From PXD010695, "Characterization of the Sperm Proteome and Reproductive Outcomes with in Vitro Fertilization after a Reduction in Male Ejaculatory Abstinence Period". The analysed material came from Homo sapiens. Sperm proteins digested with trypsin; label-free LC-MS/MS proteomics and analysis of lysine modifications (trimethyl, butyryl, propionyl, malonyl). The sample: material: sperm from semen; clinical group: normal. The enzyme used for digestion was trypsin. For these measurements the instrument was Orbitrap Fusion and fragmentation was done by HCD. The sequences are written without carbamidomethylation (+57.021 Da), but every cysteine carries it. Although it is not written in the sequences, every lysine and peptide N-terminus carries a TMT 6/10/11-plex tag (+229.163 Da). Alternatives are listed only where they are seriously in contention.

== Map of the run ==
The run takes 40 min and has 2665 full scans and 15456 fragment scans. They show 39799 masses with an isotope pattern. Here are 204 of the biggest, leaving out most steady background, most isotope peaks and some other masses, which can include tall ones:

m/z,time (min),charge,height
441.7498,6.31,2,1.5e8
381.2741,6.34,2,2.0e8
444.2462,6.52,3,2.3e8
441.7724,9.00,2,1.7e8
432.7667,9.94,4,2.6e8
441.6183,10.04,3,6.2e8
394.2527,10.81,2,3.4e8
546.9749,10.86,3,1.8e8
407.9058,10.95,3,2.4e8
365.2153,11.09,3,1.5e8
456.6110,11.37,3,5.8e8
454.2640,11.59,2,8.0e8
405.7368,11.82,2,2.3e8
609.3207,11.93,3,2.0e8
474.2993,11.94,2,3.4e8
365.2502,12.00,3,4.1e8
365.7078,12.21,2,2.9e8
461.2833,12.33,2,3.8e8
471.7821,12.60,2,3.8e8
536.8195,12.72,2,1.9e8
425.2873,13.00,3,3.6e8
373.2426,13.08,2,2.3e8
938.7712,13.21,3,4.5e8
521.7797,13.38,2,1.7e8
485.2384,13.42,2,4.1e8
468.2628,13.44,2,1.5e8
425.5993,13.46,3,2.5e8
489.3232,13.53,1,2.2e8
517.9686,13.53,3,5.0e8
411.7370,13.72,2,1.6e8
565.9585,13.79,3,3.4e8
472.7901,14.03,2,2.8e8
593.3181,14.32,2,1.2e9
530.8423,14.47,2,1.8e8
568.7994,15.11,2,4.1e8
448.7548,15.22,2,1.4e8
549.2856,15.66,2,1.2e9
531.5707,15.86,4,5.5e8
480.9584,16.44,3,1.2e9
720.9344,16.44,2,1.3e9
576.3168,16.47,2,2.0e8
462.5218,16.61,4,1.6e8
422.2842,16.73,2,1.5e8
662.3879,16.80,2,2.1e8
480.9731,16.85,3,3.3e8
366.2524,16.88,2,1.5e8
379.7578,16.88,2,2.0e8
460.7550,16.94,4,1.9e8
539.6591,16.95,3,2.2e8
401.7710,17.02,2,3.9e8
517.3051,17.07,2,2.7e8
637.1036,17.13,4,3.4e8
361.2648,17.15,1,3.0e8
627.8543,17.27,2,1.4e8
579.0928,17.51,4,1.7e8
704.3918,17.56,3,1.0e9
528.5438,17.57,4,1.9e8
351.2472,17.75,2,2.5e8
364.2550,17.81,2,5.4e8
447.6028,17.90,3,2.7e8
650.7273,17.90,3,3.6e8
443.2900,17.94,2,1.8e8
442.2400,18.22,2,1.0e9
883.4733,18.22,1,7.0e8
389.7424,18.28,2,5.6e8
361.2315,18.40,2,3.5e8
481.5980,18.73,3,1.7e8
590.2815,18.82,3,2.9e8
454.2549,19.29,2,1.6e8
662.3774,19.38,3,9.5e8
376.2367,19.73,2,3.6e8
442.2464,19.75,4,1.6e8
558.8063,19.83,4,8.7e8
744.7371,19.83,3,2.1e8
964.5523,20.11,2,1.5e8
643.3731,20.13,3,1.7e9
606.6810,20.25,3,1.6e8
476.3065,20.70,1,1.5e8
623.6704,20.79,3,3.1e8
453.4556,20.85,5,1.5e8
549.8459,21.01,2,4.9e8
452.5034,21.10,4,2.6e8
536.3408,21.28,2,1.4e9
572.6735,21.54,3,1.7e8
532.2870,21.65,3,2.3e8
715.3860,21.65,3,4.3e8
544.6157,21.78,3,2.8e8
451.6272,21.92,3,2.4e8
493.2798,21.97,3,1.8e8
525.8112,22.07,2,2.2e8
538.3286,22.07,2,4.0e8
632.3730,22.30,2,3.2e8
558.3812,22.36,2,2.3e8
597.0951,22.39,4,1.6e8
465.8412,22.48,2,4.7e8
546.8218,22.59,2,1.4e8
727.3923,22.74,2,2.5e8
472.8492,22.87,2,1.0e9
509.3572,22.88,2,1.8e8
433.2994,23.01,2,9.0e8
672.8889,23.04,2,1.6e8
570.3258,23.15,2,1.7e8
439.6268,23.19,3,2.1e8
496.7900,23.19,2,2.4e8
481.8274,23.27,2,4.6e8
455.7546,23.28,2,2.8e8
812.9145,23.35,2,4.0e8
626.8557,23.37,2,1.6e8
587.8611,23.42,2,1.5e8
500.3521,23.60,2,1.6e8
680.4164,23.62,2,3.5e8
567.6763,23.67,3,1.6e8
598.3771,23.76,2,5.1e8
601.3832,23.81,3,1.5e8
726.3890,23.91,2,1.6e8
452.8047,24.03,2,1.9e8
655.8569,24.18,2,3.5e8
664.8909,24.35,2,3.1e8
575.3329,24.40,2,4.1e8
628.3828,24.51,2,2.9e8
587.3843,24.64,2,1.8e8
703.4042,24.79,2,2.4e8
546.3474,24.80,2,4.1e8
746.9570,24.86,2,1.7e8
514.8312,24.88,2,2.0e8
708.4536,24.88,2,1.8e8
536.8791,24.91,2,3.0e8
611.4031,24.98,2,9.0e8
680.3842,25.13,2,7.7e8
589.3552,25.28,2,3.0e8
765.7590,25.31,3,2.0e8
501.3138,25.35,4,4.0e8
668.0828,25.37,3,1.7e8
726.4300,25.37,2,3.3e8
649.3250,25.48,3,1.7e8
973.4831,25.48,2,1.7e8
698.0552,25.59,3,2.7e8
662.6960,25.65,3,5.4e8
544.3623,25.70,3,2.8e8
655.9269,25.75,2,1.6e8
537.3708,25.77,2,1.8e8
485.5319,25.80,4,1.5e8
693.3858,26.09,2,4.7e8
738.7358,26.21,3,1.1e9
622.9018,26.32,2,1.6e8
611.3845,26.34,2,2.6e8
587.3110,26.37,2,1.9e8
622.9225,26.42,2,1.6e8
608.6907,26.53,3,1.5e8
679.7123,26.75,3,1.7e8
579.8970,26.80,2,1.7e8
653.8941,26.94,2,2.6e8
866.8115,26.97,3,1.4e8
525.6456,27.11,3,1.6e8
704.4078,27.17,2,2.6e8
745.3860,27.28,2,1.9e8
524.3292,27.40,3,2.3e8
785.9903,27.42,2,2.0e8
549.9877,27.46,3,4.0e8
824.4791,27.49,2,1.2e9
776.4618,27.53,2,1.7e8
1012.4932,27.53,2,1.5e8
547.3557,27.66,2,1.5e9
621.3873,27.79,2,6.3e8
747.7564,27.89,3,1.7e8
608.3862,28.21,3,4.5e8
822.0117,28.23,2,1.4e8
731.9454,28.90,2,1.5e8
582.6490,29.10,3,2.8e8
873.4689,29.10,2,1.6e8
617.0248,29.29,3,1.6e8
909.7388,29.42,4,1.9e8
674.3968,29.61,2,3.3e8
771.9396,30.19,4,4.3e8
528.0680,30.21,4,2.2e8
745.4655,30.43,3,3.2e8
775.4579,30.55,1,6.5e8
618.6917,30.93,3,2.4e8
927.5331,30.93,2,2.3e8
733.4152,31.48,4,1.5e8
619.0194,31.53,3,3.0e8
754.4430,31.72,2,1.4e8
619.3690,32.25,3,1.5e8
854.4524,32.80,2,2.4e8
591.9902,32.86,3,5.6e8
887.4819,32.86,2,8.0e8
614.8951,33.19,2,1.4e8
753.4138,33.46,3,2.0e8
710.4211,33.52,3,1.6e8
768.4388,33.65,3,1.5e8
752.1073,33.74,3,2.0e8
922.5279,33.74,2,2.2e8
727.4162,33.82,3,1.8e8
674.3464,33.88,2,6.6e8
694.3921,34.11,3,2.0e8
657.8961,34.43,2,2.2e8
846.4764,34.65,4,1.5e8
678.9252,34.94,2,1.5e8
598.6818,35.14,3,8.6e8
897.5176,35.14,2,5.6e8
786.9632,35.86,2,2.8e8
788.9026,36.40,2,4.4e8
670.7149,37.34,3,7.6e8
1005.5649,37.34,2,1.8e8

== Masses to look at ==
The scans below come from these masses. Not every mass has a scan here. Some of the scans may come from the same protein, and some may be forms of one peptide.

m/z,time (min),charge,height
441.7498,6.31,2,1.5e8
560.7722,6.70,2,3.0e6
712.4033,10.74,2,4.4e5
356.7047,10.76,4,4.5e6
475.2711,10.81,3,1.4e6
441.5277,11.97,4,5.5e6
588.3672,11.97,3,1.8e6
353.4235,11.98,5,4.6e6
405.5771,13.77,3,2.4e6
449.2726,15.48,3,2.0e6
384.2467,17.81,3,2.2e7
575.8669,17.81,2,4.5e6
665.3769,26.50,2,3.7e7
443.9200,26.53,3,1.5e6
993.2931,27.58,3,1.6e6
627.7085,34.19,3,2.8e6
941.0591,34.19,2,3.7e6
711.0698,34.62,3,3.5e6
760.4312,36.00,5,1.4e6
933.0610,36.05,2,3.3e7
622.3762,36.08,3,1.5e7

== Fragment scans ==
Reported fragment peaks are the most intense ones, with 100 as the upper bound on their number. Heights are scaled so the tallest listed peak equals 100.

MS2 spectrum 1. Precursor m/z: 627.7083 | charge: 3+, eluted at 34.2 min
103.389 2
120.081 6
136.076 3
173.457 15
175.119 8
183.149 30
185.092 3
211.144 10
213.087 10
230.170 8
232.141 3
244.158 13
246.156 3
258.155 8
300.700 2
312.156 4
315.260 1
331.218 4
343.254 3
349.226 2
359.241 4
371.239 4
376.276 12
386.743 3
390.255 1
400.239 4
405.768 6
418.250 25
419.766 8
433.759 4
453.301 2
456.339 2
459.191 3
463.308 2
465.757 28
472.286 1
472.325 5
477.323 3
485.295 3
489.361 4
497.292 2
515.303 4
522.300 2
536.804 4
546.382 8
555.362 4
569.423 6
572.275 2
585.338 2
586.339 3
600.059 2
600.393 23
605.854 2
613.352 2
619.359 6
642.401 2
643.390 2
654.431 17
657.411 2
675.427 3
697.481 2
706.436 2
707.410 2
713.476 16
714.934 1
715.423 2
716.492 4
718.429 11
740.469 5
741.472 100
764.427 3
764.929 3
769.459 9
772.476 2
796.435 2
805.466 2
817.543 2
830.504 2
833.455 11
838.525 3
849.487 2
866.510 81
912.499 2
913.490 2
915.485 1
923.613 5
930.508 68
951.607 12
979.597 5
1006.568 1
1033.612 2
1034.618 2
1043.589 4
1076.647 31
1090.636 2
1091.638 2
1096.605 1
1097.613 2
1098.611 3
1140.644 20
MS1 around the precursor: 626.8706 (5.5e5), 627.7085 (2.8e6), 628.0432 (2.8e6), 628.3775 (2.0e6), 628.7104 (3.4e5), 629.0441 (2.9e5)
Best candidate: TSPILPLPDVM(ox)LLAR [very strong]
Protein: Golgi-associated RAB2 interactor protein 4 (GARIN4, Q8IYT1)
Matched peaks:
mz,ion
175.119,y(1) +R
246.156,y(2) +A
359.241,y(3) +L
472.325,y(4) +L
619.359,y(5) +M(ox)
718.429,y(6) +V
833.455,y(7) +D
930.508,y(8) +P
465.757,y(8) 2+
1043.589,y(9) +L
522.300,y(9) 2+
1140.644,y(10) +P
331.218,b(1) +T
418.250,b(2) +S
515.303,b(3) +P
741.472,b(5) +IL
838.525,b(6) +P
951.607,b(7) +L
555.362,y(5)-CH4SO
654.431,y(6)-CH4SO
769.459,y(7)-CH4SO
866.510,y(8)-CH4SO
912.499,y(8)-H2O
913.490,y(8)-NH3
433.759,y(8)-CH4SO 2+
979.597,y(9)-CH4SO
1076.647,y(10)-CH4SO
400.239,b(2)-H2O
497.292,b(3)-H2O
390.255,a(2)
713.476,a(5)
923.613,a(7)
183.149,PI-CO internal
185.092,SP internal
211.144,PI internal
213.087,PD internal
312.156,PDV internal
459.191,PDVM(ox) internal
572.275,PDVM(ox)L internal
230.170,tag ion

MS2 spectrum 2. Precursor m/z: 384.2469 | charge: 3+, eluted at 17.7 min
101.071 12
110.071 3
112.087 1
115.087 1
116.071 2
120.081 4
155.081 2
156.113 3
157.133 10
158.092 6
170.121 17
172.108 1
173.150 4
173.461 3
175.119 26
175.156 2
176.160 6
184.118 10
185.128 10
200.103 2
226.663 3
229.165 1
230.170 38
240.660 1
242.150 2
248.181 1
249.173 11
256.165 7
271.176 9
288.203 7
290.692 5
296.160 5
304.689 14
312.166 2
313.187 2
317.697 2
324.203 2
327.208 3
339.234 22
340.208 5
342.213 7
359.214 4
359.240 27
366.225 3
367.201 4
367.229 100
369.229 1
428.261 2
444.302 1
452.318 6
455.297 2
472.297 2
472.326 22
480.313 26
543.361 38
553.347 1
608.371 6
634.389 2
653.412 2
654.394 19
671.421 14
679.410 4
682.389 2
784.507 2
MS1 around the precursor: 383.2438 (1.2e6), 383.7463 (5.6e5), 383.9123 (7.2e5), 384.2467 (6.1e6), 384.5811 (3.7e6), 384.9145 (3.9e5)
Best candidate: HIQALAIR [very strong]
Protein: Insulin-degrading enzyme (IDE, P14735)
Matched peaks:
mz,ion
175.119,y(1) +R
288.203,y(2) +I
359.240,y(3) +A
472.326,y(4) +L
543.361,y(5) +A
671.421,y(6) +Q
784.507,y(7) +I
367.229,b(1) +H
184.118,b(1) 2+
480.313,b(2) +I
240.660,b(2) 2+
608.371,b(3) +Q
304.689,b(3) 2+
679.410,b(4) +A
340.208,b(4) 2+
158.092,y(1)-NH3
271.176,y(2)-NH3
342.213,y(3)-NH3
455.297,y(4)-NH3
654.394,y(6)-NH3
339.234,a(1)
452.318,a(2)
157.133,AL-CO internal
172.108,QA-CO internal
185.128,AL internal
200.103,QA internal
242.150,IQ internal
256.165,ALA internal
313.187,IQA internal
101.071,imm Q
110.071,imm H
112.087,imm R-NH3
230.170,tag ion

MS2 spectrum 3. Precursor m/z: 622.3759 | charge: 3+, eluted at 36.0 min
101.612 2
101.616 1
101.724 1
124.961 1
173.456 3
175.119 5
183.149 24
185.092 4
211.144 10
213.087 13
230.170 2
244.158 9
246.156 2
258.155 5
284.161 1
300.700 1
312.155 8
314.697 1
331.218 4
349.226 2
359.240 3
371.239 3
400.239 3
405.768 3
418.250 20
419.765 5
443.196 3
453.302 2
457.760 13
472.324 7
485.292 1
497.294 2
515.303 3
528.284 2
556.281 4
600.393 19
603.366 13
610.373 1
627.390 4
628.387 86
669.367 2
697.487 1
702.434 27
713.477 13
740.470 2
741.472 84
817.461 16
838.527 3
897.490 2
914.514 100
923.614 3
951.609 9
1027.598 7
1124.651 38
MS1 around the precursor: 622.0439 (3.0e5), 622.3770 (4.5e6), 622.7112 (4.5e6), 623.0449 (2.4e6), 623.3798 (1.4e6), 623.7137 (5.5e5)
Compared with scan 1, this peptide measures about 16.00 Da lighter. Shared peaks include that scan's b(3), b(5), b(6), b(7), y(1), y(2), y(3) and y(4). Moved by the same mass, divided by the ion's charge: that scan's y(5) to 603.366, y(6) to 702.434, y(7) to 817.461, y(8) to 914.514, y(8) 2+ to 457.760.
Best candidate: TSPILPLPDVMLLAR [very strong]
Protein: Golgi-associated RAB2 interactor protein 4 (GARIN4, Q8IYT1)
Matched peaks:
mz,ion
175.119,y(1) +R
246.156,y(2) +A
359.240,y(3) +L
472.324,y(4) +L
603.366,y(5) +M
702.434,y(6) +V
817.461,y(7) +D
914.514,y(8) +P
457.760,y(8) 2+
1027.598,y(9) +L
1124.651,y(10) +P
331.218,b(1) +T
418.250,b(2) +S
515.303,b(3) +P
628.387,b(4) +I
741.472,b(5) +L
838.527,b(6) +P
951.609,b(7) +L
897.490,y(8)-NH3
400.239,b(2)-H2O
497.294,b(3)-H2O
610.373,b(4)-H2O
600.393,a(4)
713.477,a(5)
923.614,a(7)
183.149,PI-CO internal
185.092,SP internal
211.144,PI internal
213.087,PD internal
312.155,PDV internal
443.196,PDVM internal
556.281,PDVML internal
669.367,PDVMLL internal
230.170,tag ion

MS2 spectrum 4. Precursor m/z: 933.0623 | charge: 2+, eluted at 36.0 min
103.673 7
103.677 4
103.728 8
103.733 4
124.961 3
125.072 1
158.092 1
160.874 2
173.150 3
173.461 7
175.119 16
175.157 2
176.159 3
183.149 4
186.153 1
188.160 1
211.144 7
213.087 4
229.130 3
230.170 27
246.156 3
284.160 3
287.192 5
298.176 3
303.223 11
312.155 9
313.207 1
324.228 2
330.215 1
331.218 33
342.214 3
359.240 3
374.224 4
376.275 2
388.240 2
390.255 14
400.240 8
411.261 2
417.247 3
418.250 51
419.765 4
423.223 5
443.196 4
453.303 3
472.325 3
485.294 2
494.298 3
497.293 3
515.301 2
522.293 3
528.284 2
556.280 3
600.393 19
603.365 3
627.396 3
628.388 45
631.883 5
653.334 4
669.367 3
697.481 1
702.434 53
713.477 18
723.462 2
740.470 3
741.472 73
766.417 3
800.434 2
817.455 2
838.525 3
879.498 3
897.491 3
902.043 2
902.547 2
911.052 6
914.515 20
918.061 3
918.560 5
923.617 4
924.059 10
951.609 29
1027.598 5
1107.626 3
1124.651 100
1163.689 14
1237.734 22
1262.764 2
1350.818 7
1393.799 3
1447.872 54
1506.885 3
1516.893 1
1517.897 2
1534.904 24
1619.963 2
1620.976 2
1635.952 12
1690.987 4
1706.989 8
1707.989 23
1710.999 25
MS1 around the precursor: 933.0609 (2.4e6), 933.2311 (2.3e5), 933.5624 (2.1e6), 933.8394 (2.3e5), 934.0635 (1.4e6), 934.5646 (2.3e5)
The same neutral mass as scan 3, at another charge and at about the same time. Shared peaks include that scan's y(3), y(4), y(5), y(6), y(7), y(8), y(9) and y(10).
Best candidate: TSPILPLPDVMLLAR [very strong]
Protein: Golgi-associated RAB2 interactor protein 4 (GARIN4, Q8IYT1)
Matched peaks:
mz,ion
175.119,y(1) +R
246.156,y(2) +A
359.240,y(3) +L
472.325,y(4) +L
603.365,y(5) +M
702.434,y(6) +V
817.455,y(7) +D
914.515,y(8) +P
1027.598,y(9) +L
1124.651,y(10) +P
1237.734,y(11) +L
1350.818,y(12) +I
1447.872,y(13) +P
1534.904,y(14) +S
331.218,b(1) +T
418.250,b(2) +S
515.301,b(3) +P
628.388,b(4) +I
741.472,b(5) +L
838.525,b(6) +P
951.609,b(7) +L
1163.689,b(9) +PD
1262.764,b(10) +V
1393.799,b(11) +M
1506.885,b(12) +L
1619.963,b(13) +L
158.092,y(1)-NH3
229.130,y(2)-NH3
342.214,y(3)-NH3
800.434,y(7)-NH3
897.491,y(8)-NH3
1107.626,y(10)-NH3
1516.893,y(14)-H2O
400.240,b(2)-H2O
497.293,b(3)-H2O
723.462,b(5)-H2O
303.223,a(1)
390.255,a(2)
600.393,a(4)
713.477,a(5)
923.617,a(7)
924.059,precursor-H2O 2+
183.149,PI-CO internal
211.144,PI internal
213.087,PD internal
298.176,SPI internal
312.155,PDV internal
324.228,PIL internal
411.261,SPIL internal
423.223,PLPD internal
443.196,PDVM internal
522.293,PLPDV internal
556.280,PDVML internal
653.334,PLPDVM internal
669.367,PDVMLL internal
230.170,tag ion
1517.897,y(14)-H2O 13C
1620.976,b(13) 13C

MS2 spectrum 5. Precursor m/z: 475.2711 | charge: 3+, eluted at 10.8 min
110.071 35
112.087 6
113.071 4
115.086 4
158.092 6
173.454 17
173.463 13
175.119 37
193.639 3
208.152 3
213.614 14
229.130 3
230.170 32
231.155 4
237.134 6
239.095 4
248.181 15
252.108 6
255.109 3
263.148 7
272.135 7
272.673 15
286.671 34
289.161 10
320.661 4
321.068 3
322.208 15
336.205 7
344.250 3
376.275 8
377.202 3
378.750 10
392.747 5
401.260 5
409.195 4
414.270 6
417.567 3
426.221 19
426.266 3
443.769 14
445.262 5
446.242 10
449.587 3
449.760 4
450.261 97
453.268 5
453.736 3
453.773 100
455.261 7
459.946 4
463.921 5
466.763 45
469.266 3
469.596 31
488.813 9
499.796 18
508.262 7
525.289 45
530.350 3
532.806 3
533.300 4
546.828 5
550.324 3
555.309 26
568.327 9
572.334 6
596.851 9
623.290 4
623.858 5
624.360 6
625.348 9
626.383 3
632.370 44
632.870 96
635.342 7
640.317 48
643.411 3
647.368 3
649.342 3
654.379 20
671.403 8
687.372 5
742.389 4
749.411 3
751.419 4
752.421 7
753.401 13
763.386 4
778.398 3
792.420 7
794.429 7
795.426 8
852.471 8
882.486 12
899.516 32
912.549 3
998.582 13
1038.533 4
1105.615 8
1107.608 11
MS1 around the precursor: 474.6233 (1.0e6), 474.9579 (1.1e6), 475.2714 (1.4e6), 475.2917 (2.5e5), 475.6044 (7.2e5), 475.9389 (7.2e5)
Best candidate: RGEVIDVHNR [very strong]
Protein: Golgi-associated RAB2 interactor protein 4 (GARIN4, Q8IYT1) (or a close relative)
Matched peaks:
mz,ion
175.119,y(1) +R
289.161,y(2) +N
426.221,y(3) +H
213.614,y(3) 2+
525.289,y(4) +V
263.148,y(4) 2+
640.317,y(5) +D
320.661,y(5) 2+
753.401,y(6) +I
377.202,y(6) 2+
852.471,y(7) +V
1038.533,y(9) +GE
193.639,b(1) 2+ +R
572.334,b(3) +GE
286.671,b(3) 2+
671.403,b(4) +V
336.205,b(4) 2+
392.747,b(5) 2+ +I
899.516,b(6) +D
450.261,b(6) 2+
998.582,b(7) +V
499.796,b(7) 2+
568.327,b(8) 2+ +H
625.348,b(9) 2+ +N
158.092,y(1)-NH3
272.135,y(2)-NH3
409.195,y(3)-NH3
508.262,y(4)-NH3
623.290,y(5)-NH3
426.266,b(2)-NH3
555.309,b(3)-NH3
654.379,b(4)-NH3
882.486,b(6)-NH3
643.411,a(4)
469.266,precursor-H2O 3+
469.596,precursor-NH3 3+
237.134,VH internal
252.108,HN internal
110.071,imm H
112.087,imm R-NH3
230.170,tag ion

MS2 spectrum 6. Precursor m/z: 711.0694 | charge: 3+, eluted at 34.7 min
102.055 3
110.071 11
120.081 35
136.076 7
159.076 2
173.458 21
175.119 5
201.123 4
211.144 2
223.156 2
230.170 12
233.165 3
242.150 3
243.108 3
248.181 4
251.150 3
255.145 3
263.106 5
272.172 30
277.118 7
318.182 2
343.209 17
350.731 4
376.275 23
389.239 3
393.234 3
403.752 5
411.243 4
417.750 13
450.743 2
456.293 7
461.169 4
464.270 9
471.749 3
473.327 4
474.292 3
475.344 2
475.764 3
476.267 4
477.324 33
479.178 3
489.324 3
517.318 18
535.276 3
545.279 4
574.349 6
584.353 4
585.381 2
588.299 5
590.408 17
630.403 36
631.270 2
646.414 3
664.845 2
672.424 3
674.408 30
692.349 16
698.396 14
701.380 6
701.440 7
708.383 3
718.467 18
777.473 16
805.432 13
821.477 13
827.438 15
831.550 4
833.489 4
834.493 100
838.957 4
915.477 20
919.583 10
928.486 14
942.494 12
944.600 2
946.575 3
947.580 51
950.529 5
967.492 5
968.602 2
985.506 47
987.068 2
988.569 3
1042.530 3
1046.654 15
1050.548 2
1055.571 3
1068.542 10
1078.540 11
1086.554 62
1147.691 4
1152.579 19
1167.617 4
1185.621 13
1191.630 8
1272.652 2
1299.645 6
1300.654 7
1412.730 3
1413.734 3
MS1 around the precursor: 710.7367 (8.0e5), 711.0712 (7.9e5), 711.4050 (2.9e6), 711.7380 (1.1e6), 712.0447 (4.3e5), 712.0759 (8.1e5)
Best candidate: YAPIFESDFIQITK at M+1 [very strong]
Protein: Golgi-associated RAB2 interactor protein 4 (GARIN4, Q8IYT1)
Matched peaks:
mz,ion
376.275,y(1) +K
477.324,y(2) +T
590.408,y(3) +I
718.467,y(4) +Q
831.550,y(5) +I
393.234,b(1) +Y
464.270,b(2) +A
674.408,b(4) +PI
821.477,b(5) +F
950.529,b(6) +E
1152.579,b(8) +SD
1299.645,b(9) +F
1412.730,b(10) +I
701.440,y(4)-NH3
350.731,y(4)-H2O 2+
646.414,a(4)
479.178,FESD internal
102.055,imm E
120.081,imm F
136.076,imm Y
230.170,tag ion
1300.654,b(9) 13C
1413.734,b(10) 13C

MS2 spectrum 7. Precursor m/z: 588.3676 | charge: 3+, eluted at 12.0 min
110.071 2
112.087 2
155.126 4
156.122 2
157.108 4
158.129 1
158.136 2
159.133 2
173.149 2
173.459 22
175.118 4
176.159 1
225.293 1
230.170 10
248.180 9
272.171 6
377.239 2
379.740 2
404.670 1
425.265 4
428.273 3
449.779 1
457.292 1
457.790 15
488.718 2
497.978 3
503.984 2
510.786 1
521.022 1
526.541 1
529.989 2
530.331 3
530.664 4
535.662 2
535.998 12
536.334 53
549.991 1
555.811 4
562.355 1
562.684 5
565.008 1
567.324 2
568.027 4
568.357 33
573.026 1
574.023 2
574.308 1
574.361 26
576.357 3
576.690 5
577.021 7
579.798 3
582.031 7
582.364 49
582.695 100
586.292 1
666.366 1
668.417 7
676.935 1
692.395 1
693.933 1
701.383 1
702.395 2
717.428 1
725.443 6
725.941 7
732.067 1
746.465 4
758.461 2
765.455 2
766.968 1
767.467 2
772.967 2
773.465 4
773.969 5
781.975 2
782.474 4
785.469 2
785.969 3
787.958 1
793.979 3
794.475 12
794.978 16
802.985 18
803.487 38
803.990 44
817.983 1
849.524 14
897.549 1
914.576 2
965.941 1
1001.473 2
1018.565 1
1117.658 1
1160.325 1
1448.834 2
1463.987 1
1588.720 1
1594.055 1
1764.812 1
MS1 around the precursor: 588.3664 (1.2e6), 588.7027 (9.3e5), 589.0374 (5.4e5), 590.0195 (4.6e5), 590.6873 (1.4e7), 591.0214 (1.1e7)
Best candidate: FKDKERPR [strong]
Protein: Insulin-degrading enzyme (IDE, P14735)
Matched peaks:
mz,ion
175.118,y(1) +R
272.171,y(2) +P
428.273,y(3) +R
914.576,y(5) +KE
457.790,y(5) 2+
693.933,y(7) 2+ +KD
377.239,b(1) +F
849.524,b(3) +KD
425.265,b(3) 2+
668.417,b(5) 2+ +KE
746.465,b(6) 2+ +R
157.108,y(1)-H2O
897.549,y(5)-NH3
582.364,precursor-H2O 3+
582.695,precursor-NH3 3+
112.087,imm R-NH3
230.170,tag ion

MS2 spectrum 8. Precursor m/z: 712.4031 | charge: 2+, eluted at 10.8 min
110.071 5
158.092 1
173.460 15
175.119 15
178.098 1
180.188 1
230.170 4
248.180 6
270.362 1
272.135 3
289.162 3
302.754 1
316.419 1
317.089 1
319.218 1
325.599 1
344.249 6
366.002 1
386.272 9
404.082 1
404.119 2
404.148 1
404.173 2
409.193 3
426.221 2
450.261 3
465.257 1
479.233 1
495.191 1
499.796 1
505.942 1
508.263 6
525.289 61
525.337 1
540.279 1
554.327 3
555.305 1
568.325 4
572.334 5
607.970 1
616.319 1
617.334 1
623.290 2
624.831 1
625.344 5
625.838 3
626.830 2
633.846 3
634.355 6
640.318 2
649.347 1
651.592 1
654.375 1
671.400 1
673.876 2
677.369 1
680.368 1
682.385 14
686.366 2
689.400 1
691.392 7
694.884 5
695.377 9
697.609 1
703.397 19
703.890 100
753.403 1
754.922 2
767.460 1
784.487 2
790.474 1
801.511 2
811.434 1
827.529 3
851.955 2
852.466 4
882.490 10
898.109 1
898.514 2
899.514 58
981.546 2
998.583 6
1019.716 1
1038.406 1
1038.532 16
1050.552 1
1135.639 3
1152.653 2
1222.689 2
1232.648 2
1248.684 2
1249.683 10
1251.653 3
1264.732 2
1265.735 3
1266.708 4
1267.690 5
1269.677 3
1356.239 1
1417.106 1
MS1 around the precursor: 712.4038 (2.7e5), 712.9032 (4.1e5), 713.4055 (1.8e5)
The same neutral mass as scan 5, at another charge and at about the same time. Recurring here: that scan's y(1), y(2), y(3), y(4), y(5), y(6), y(7) and y(9).
Best candidate: RGEVIDVHNR [very strong]
Protein: Golgi-associated RAB2 interactor protein 4 (GARIN4, Q8IYT1) (or a close relative)
Matched peaks:
mz,ion
175.119,y(1) +R
289.162,y(2) +N
426.221,y(3) +H
525.289,y(4) +V
640.318,y(5) +D
753.403,y(6) +I
852.466,y(7) +V
1038.532,y(9) +GE
386.272,b(1) +R
572.334,b(3) +GE
671.400,b(4) +V
784.487,b(5) +I
899.514,b(6) +D
450.261,b(6) 2+
998.583,b(7) +V
499.796,b(7) 2+
1135.639,b(8) +H
568.325,b(8) 2+
1249.683,b(9) +N
625.344,b(9) 2+
158.092,y(1)-NH3
272.135,y(2)-NH3
409.193,y(3)-NH3
508.263,y(4)-NH3
623.290,y(5)-NH3
554.327,b(3)-H2O
555.305,b(3)-NH3
654.375,b(4)-NH3
767.460,b(5)-NH3
882.490,b(6)-NH3
1232.648,b(9)-NH3
703.397,precursor-H2O 2+
703.890,precursor-NH3 2+
110.071,imm H
230.170,tag ion

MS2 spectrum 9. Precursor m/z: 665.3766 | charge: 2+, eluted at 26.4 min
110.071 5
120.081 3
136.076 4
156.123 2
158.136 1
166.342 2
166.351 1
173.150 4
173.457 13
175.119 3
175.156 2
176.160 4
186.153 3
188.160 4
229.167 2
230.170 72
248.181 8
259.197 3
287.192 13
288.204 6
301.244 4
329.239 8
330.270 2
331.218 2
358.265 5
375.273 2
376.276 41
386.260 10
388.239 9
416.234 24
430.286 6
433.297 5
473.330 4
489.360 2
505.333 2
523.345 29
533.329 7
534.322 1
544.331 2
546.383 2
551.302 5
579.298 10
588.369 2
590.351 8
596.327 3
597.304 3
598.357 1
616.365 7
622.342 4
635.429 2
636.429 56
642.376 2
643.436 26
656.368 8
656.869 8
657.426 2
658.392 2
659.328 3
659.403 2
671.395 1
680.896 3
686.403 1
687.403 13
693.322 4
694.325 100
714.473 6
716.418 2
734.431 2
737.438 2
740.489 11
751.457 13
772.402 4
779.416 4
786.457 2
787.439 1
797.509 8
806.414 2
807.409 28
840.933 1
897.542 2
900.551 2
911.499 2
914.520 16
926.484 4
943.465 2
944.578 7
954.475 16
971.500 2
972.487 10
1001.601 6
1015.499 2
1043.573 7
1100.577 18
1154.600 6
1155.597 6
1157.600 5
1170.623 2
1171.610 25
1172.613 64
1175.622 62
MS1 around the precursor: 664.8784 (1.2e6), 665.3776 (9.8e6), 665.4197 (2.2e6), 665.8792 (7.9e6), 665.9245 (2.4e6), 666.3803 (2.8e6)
Best candidate: GEYDIFK [very strong]
Protein: Golgi-associated RAB2 interactor protein 4 (GARIN4, Q8IYT1)
Matched peaks:
mz,ion
376.276,y(1) +K
523.345,y(2) +F
636.429,y(3) +I
751.457,y(4) +D
914.520,y(5) +Y
287.192,b(1) +G
416.234,b(2) +E
579.298,b(3) +Y
694.325,b(4) +D
807.409,b(5) +I
954.475,b(6) +F
358.265,y(1)-H2O
505.333,y(2)-H2O
734.431,y(4)-NH3
259.197,a(1)
388.239,a(2)
551.302,a(3)
779.416,a(5)
926.484,a(6)
656.368,precursor-H2O 2+
656.869,precursor-NH3 2+
120.081,imm F
136.076,imm Y
230.170,tag ion
Probable second peptide in the scan: GVFGPPLGK/2 at m/z 665.42, with b(2) 386.260, y(2) 433.297, b(3) 533.329, y(3) 546.383, b(4) 590.351, y(4) 643.436, b(5) 687.403, y(5) 740.489, y(6) 797.509, b(7) 897.542, y(7) 944.578

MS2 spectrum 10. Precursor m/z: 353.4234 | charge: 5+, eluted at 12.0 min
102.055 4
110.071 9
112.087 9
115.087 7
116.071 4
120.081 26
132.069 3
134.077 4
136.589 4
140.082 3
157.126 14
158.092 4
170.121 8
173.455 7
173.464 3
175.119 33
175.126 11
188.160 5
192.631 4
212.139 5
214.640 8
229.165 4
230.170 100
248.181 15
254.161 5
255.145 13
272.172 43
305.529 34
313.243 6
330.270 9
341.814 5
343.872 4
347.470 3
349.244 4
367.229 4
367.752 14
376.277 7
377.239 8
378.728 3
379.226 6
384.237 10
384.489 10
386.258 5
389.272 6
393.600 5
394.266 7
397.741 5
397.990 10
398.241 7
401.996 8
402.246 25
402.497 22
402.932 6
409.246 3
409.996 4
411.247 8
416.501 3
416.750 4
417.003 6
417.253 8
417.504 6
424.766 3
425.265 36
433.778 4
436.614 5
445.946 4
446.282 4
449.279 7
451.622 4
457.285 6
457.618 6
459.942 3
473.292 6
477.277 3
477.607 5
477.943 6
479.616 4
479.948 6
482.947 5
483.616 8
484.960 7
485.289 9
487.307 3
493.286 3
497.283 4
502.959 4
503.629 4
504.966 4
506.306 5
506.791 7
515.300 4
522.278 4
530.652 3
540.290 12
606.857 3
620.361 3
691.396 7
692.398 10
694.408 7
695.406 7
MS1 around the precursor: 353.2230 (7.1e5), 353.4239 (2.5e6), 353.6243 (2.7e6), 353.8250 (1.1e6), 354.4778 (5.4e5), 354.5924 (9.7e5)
The same neutral mass as scan 7, at another charge and at about the same time. The peaks in common include that scan's b(1), b(3) 2+, y(1) and y(2).
Best candidate: FKDKERPR [very strong]
Protein: Insulin-degrading enzyme (IDE, P14735)
Matched peaks:
mz,ion
175.119,y(1) +R
272.172,y(2) +P
136.589,y(2) 2+
214.640,y(3) 2+ +R
305.529,y(5) 3+ +KE
515.300,y(6) 2+ +D
343.872,y(6) 3+
377.239,b(1) +F
367.752,b(2) 2+ +K
425.265,b(3) 2+ +D
402.932,b(4) 3+ +K
445.946,b(5) 3+ +E
158.092,y(1)-NH3
254.161,y(2)-H2O
255.145,y(2)-NH3
411.247,y(3)-NH3
540.290,y(4)-NH3
449.279,y(5)-NH3 2+
506.791,y(6)-NH3 2+
416.750,b(3)-NH3 2+
349.244,a(1)
102.055,imm E
112.087,imm R-NH3
120.081,imm F
230.170,tag ion
446.282,b(5) 3+ 13C

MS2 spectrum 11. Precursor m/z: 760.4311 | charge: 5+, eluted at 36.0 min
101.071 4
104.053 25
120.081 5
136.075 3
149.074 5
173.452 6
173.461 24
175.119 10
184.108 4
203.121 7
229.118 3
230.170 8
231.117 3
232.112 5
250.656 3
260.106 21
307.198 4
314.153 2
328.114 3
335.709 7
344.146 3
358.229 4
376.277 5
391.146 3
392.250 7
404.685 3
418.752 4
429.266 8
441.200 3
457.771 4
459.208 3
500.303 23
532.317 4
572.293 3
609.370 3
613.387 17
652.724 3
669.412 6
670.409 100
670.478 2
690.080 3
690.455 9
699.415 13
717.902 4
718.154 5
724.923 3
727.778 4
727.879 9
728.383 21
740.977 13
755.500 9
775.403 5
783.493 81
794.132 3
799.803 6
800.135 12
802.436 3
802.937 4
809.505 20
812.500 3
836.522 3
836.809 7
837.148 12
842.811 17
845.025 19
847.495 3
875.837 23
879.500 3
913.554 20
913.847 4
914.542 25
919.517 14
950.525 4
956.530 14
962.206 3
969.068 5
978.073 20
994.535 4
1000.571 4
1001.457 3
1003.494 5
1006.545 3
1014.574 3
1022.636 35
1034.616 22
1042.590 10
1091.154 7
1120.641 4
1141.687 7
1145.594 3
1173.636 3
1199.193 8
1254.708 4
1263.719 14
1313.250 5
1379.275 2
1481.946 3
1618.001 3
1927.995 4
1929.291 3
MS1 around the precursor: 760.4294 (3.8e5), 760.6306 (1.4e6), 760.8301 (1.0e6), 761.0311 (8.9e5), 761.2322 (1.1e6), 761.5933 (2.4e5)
Best candidate: QAALGIMQMVEDTLIEHAHTKPLLPSQLVR [very strong]
Protein: Insulin-degrading enzyme (IDE, P14735)
Matched peaks:
mz,ion
175.119,y(1) +R
699.415,y(6)
812.500,y(7) +L
1022.636,y(9) +PL
690.455,y(10) 2+ +K
740.977,y(11) 2+ +T
1618.001,y(12) +H
809.505,y(12) 2+
845.025,y(13) 2+ +A
913.554,y(14) 2+ +H
609.370,y(14) 3+
978.073,y(15) 2+ +E
1034.616,y(16) 2+ +I
690.080,y(16) 3+
1091.154,y(17) 2+ +L
727.778,y(17) 3+
1141.687,y(18) 2+ +T
1199.193,y(19) 2+ +D
799.803,y(19) 3+
1263.719,y(20) 2+ +E
842.811,y(20) 3+
1313.250,y(21) 2+ +V
875.837,y(21) 3+
919.517,y(22) 3+ +M
962.206,y(23) 3+ +Q
358.229,b(1) +Q
429.266,b(2) +A
500.303,b(3) +A
613.387,b(4) +L
670.409,b(5) +G
783.493,b(6) +I
914.542,b(7) +M
1042.590,b(8) +Q
1173.636,b(9) +M
969.068,y(15)-H2O 2+
755.500,a(6)
203.121,MV-CO internal
229.118,VE internal
231.117,MV internal
232.112,MQ-CO internal
260.106,MQ internal
344.146,VED internal
391.146,MQM internal
459.208,EDTL internal
101.071,imm Q
104.053,imm M
230.170,tag ion
800.135,y(19) 3+ 13C

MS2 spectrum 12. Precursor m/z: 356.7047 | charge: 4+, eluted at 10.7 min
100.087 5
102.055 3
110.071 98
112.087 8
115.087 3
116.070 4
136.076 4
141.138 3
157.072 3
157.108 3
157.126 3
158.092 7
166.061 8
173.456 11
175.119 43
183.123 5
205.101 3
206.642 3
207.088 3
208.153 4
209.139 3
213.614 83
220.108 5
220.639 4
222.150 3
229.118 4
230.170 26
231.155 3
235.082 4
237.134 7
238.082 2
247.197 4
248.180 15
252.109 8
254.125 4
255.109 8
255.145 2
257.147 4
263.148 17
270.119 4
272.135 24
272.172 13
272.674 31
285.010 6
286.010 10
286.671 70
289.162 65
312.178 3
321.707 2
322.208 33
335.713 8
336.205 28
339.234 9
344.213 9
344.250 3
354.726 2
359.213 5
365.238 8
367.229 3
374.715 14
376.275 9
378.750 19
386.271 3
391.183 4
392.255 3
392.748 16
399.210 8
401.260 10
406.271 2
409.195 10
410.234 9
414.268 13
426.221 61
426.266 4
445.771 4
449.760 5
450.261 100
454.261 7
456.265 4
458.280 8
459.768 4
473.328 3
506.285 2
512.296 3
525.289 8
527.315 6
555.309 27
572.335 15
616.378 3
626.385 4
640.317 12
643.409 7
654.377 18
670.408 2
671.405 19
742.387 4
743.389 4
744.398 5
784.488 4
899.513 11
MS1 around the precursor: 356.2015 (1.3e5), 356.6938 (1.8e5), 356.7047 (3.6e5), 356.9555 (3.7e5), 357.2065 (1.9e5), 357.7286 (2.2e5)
The same neutral mass as scan 5, in a different charge state and at about the same time. Recurring here: that scan's b(6) 2+, y(1), y(2), y(3), y(3) 2+, y(4), y(4) 2+ and y(5).
Best candidate: RGEVIDVHNR [very strong]
Protein: Golgi-associated RAB2 interactor protein 4 (GARIN4, Q8IYT1) (or a close relative)
Matched peaks:
mz,ion
175.119,y(1) +R
289.162,y(2) +N
426.221,y(3) +H
213.614,y(3) 2+
525.289,y(4) +V
263.148,y(4) 2+
640.317,y(5) +D
386.271,b(1) +R
222.150,b(2) 2+ +G
572.335,b(3) +E
286.671,b(3) 2+
671.405,b(4) +V
336.205,b(4) 2+
784.488,b(5) +I
392.748,b(5) 2+
899.513,b(6) +D
450.261,b(6) 2+
157.108,y(1)-H2O
158.092,y(1)-NH3
272.135,y(2)-NH3
409.195,y(3)-NH3
205.101,y(3)-NH3 2+
426.266,b(2)-NH3
555.309,b(3)-NH3
654.377,b(4)-NH3
643.409,a(4)
209.139,VH-CO internal
229.118,EV internal
237.134,VH internal
252.109,HN internal
102.055,imm E
110.071,imm H
112.087,imm R-NH3
230.170,tag ion

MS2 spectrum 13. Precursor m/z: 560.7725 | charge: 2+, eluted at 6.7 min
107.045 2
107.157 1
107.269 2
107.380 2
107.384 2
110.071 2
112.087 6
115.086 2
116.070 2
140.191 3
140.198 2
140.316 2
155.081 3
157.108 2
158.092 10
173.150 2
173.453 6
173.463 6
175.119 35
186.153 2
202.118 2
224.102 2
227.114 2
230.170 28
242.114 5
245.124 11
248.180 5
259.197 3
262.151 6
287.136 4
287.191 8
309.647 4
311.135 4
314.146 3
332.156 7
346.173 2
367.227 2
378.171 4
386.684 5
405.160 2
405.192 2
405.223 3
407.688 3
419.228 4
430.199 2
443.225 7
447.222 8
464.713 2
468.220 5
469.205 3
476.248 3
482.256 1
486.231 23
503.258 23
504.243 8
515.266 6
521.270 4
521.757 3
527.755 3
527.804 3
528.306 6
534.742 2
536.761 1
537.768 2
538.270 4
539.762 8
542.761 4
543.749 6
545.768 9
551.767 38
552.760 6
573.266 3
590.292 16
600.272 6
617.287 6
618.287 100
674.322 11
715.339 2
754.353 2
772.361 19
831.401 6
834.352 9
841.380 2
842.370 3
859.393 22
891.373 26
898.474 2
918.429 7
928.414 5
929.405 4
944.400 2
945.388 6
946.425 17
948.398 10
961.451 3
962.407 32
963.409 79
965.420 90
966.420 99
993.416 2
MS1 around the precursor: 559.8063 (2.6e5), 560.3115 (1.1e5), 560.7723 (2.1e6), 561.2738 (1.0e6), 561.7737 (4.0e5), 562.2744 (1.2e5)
Best candidate: GCGNPGSSR [very strong]
Protein: Golgi-associated RAB2 interactor protein 4 (GARIN4, Q8IYT1)
Matched peaks:
mz,ion
175.119,y(1) +R
262.151,y(2) +S
503.258,y(5) +PGS
674.322,y(7) +GN
834.352,y(8) +C
287.191,b(1) +G
447.222,b(2) +C
504.243,b(3) +G
618.287,b(4) +N
715.339,b(5) +P
772.361,b(6) +G
859.393,b(7) +S
946.425,b(8) +S
157.108,y(1)-H2O
158.092,y(1)-NH3
245.124,y(2)-NH3
332.156,y(3)-NH3
486.231,b(3)-H2O
600.272,b(4)-H2O
754.353,b(6)-H2O
841.380,b(7)-H2O
842.370,b(7)-NH3
928.414,b(8)-H2O
929.405,b(8)-NH3
259.197,a(1)
419.228,a(2)
476.248,a(3)
590.292,a(4)
831.401,a(7)
918.429,a(8)
551.767,precursor-H2O 2+
224.102,PGS-H2O internal
242.114,PGS internal
112.087,imm R-NH3
230.170,tag ion

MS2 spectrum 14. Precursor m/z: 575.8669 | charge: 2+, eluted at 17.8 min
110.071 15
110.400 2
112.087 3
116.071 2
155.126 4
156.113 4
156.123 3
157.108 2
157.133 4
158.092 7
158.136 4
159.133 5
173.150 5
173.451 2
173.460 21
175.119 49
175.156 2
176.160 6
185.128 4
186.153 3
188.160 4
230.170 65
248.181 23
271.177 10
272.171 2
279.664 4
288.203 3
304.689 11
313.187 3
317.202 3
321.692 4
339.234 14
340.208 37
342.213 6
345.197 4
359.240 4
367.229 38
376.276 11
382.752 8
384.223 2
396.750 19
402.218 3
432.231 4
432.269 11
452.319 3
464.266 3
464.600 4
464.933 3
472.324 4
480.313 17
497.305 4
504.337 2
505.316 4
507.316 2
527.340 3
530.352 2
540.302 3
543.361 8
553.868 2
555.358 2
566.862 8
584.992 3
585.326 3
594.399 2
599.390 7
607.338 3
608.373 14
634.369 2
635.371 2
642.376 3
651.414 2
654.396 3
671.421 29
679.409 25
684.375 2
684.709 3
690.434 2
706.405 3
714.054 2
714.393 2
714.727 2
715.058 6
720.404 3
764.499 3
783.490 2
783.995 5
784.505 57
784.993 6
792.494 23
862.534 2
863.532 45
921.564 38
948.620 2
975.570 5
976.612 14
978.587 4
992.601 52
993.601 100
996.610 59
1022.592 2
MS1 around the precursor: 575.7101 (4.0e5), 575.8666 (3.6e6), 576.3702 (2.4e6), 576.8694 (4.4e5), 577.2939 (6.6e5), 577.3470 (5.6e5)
Same neutral mass as scan 2, at another charge and at about the same time. Shared peaks include scan 2's b(4) 2+, y(1), y(2), y(3), y(4), y(5), y(6) and y(7).
Best candidate: HIQALAIR [very strong]
Protein: Insulin-degrading enzyme (IDE, P14735)
Matched peaks:
mz,ion
175.119,y(1) +R
288.203,y(2) +I
359.240,y(3) +A
472.324,y(4) +L
543.361,y(5) +A
671.421,y(6) +Q
784.505,y(7) +I
367.229,b(1) +H
480.313,b(2) +I
608.373,b(3) +Q
679.409,b(4) +A
340.208,b(4) 2+
792.494,b(5) +L
396.750,b(5) 2+
863.532,b(6) +A
432.269,b(6) 2+
976.612,b(7) +I
157.108,y(1)-H2O
158.092,y(1)-NH3
271.177,y(2)-NH3
342.213,y(3)-NH3
654.396,y(6)-NH3
339.234,a(1)
452.319,a(2)
651.414,a(4)
764.499,a(5)
948.620,a(7)
566.862,precursor-H2O 2+
157.133,AL-CO internal
185.128,AL internal
313.187,IQA internal
384.223,QALA internal
110.071,imm H
112.087,imm R-NH3
230.170,tag ion

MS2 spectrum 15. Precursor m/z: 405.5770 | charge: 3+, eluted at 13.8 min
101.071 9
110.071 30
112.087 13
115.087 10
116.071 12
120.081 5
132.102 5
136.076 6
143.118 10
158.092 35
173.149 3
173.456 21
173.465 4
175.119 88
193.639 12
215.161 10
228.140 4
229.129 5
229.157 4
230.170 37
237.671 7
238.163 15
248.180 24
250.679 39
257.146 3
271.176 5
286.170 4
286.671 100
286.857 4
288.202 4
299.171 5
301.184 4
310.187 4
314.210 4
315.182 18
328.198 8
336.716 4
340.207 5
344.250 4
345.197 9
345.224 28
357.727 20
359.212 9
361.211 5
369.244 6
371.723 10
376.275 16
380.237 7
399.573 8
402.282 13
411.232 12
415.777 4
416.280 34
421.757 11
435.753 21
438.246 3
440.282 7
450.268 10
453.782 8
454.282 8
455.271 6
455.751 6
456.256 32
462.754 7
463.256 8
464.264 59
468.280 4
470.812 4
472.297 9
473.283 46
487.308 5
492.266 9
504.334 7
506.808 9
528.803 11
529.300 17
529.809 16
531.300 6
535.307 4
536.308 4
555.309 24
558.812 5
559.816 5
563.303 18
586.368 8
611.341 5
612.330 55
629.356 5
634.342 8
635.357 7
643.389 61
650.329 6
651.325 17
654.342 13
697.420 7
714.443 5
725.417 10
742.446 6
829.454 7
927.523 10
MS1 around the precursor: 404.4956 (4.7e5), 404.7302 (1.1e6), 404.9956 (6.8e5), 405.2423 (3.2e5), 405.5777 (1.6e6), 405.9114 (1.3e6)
Best candidate: RAN(deam)GIQGLR [very strong]
Protein: Insulin-degrading enzyme (IDE, P14735)
Matched peaks:
mz,ion
175.119,y(1) +R
288.202,y(2) +L
345.224,y(3) +G
473.283,y(4) +Q
586.368,y(5) +I
643.389,y(6) +G
829.454,y(8) +AN(deam)
193.639,b(1) 2+ +R
229.157,b(2) 2+ +A
286.671,b(3) 2+ +N(deam)
629.356,b(4) +G
315.182,b(4) 2+
742.446,b(5) +I
371.723,b(5) 2+
435.753,b(6) 2+ +Q
927.523,b(7) +G
464.264,b(7) 2+
158.092,y(1)-NH3
271.176,y(2)-NH3
328.198,y(3)-NH3
455.271,y(4)-H2O
456.256,y(4)-NH3
440.282,b(2)-NH3
555.309,b(3)-NH3
611.341,b(4)-H2O
612.330,b(4)-NH3
725.417,b(5)-NH3
455.751,b(7)-NH3 2+
714.443,a(5)
399.573,precursor-H2O 3+
299.171,GIQ internal
101.071,imm Q
112.087,imm R-NH3
230.170,tag ion

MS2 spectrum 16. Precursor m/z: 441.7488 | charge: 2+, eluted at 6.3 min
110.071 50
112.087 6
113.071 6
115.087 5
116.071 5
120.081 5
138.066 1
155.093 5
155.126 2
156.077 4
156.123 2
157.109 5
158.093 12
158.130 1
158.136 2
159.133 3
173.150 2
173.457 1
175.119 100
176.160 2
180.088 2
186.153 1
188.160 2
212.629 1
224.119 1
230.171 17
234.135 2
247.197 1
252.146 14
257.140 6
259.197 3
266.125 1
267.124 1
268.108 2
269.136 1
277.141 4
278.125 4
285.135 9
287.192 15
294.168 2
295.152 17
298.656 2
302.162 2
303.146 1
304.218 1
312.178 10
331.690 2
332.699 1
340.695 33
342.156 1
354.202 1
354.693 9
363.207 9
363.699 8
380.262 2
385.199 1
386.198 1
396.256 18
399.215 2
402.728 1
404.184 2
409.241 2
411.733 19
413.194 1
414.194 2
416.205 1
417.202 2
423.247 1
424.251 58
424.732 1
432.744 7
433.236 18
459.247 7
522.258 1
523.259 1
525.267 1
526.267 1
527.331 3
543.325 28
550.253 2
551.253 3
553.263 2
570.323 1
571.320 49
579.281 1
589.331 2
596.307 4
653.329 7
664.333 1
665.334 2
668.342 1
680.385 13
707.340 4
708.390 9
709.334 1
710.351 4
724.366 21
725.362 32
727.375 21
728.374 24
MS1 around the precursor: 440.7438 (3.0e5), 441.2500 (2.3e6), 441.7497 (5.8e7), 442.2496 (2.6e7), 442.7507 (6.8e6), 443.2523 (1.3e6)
Best candidate: no peptide assigned

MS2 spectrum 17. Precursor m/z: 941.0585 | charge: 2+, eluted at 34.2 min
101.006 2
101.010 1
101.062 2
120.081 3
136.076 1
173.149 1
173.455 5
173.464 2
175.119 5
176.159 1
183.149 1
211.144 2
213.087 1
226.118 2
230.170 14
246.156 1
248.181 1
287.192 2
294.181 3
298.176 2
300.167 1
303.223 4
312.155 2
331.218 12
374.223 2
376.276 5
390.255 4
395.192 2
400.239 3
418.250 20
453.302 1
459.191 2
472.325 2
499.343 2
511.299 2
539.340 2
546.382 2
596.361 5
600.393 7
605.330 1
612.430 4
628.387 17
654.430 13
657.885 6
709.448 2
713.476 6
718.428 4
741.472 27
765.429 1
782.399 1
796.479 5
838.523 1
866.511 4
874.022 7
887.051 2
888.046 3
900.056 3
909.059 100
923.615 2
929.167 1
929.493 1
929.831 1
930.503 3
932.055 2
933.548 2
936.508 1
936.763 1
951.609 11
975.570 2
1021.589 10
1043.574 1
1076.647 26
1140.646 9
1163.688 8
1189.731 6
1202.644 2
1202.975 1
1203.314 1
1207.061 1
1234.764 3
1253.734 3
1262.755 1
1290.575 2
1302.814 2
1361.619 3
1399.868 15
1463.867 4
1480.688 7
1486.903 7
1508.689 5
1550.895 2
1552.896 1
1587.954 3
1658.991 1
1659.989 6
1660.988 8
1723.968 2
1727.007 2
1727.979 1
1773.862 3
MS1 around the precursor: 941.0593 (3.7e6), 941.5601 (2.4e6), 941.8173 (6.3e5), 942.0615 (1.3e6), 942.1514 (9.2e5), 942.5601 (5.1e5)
The same neutral mass as scan 1, in a different charge state and at about the same time. Recurring here: scan 1's b(6), b(7), y(1), y(2), y(4), y(6), y(8) and y(10).
Best candidate: TSPILPLPDVM(ox)LLAR [very strong]
Protein: Golgi-associated RAB2 interactor protein 4 (GARIN4, Q8IYT1)
Matched peaks:
mz,ion
175.119,y(1) +R
246.156,y(2) +A
472.325,y(4) +LL
718.428,y(6) +VM(ox)
930.503,y(8) +PD
1140.646,y(10) +PL
1253.734,y(11) +L
1463.867,y(13) +PI
1550.895,y(14) +S
331.218,b(1) +T
418.250,b(2) +S
628.387,b(4) +PI
741.472,b(5) +L
838.523,b(6) +P
951.609,b(7) +L
1163.688,b(9) +PD
1262.755,b(10) +V
654.430,y(6)-CH4SO
866.511,y(8)-CH4SO
1076.647,y(10)-CH4SO
1189.731,y(11)-CH4SO
1302.814,y(12)-CH4SO
1399.868,y(13)-CH4SO
1486.903,y(14)-CH4SO
400.239,b(2)-H2O
303.223,a(1)
390.255,a(2)
600.393,a(4)
713.476,a(5)
923.615,a(7)
1234.764,a(10)
909.059,precursor-CH4SO 2+
932.055,precursor-H2O 2+
298.176,SPI internal
312.155,PDV internal
459.191,PDVM(ox) internal
230.170,tag ion

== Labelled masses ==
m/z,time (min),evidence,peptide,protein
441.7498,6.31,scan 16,unlabelled,-
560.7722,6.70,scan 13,GCGNPGSSR,GARIN4
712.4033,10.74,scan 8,RGEVIDVHNR,GARIN4 (or a close relative)
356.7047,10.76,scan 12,RGEVIDVHNR,GARIN4 (or a close relative)
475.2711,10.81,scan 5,RGEVIDVHNR,GARIN4 (or a close relative)
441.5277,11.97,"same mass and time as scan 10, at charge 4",FKDKERPR,IDE
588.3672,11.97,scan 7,FKDKERPR,IDE
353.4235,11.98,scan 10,FKDKERPR,IDE
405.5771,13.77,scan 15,RAN(deam)GIQGLR,IDE
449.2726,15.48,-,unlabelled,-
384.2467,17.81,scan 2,HIQALAIR,IDE
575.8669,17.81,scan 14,HIQALAIR,IDE
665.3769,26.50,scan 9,GEYDIFK,GARIN4
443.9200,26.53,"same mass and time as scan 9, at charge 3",GEYDIFK,GARIN4
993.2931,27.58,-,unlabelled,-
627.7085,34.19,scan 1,TSPILPLPDVM(ox)LLAR,GARIN4
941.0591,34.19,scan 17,TSPILPLPDVM(ox)LLAR,GARIN4
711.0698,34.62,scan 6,YAPIFESDFIQITK at M+1,GARIN4
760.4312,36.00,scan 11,QAALGIMQMVEDTLIEHAHTKPLLPSQLVR,IDE
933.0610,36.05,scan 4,TSPILPLPDVMLLAR,GARIN4
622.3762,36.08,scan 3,TSPILPLPDVMLLAR,GARIN4

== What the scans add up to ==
- Scans 1, 3, 4, 5, 6, 8, 9, 12, 13 and 17: 5 peptides of Golgi-associated RAB2 interactor protein 4 (GARIN4, Q8IYT1). These scans cover residues 35-65, 76-90 and 477-485 of its 594 residues. 1 of the peptides could also come from a close relative.
- Scans 2, 7, 10, 11, 14 and 15: 4 peptides of Insulin-degrading enzyme (IDE, P14735). These scans cover residues 424-431, 736-765, 839-847 and 885-892 of its 1019 residues.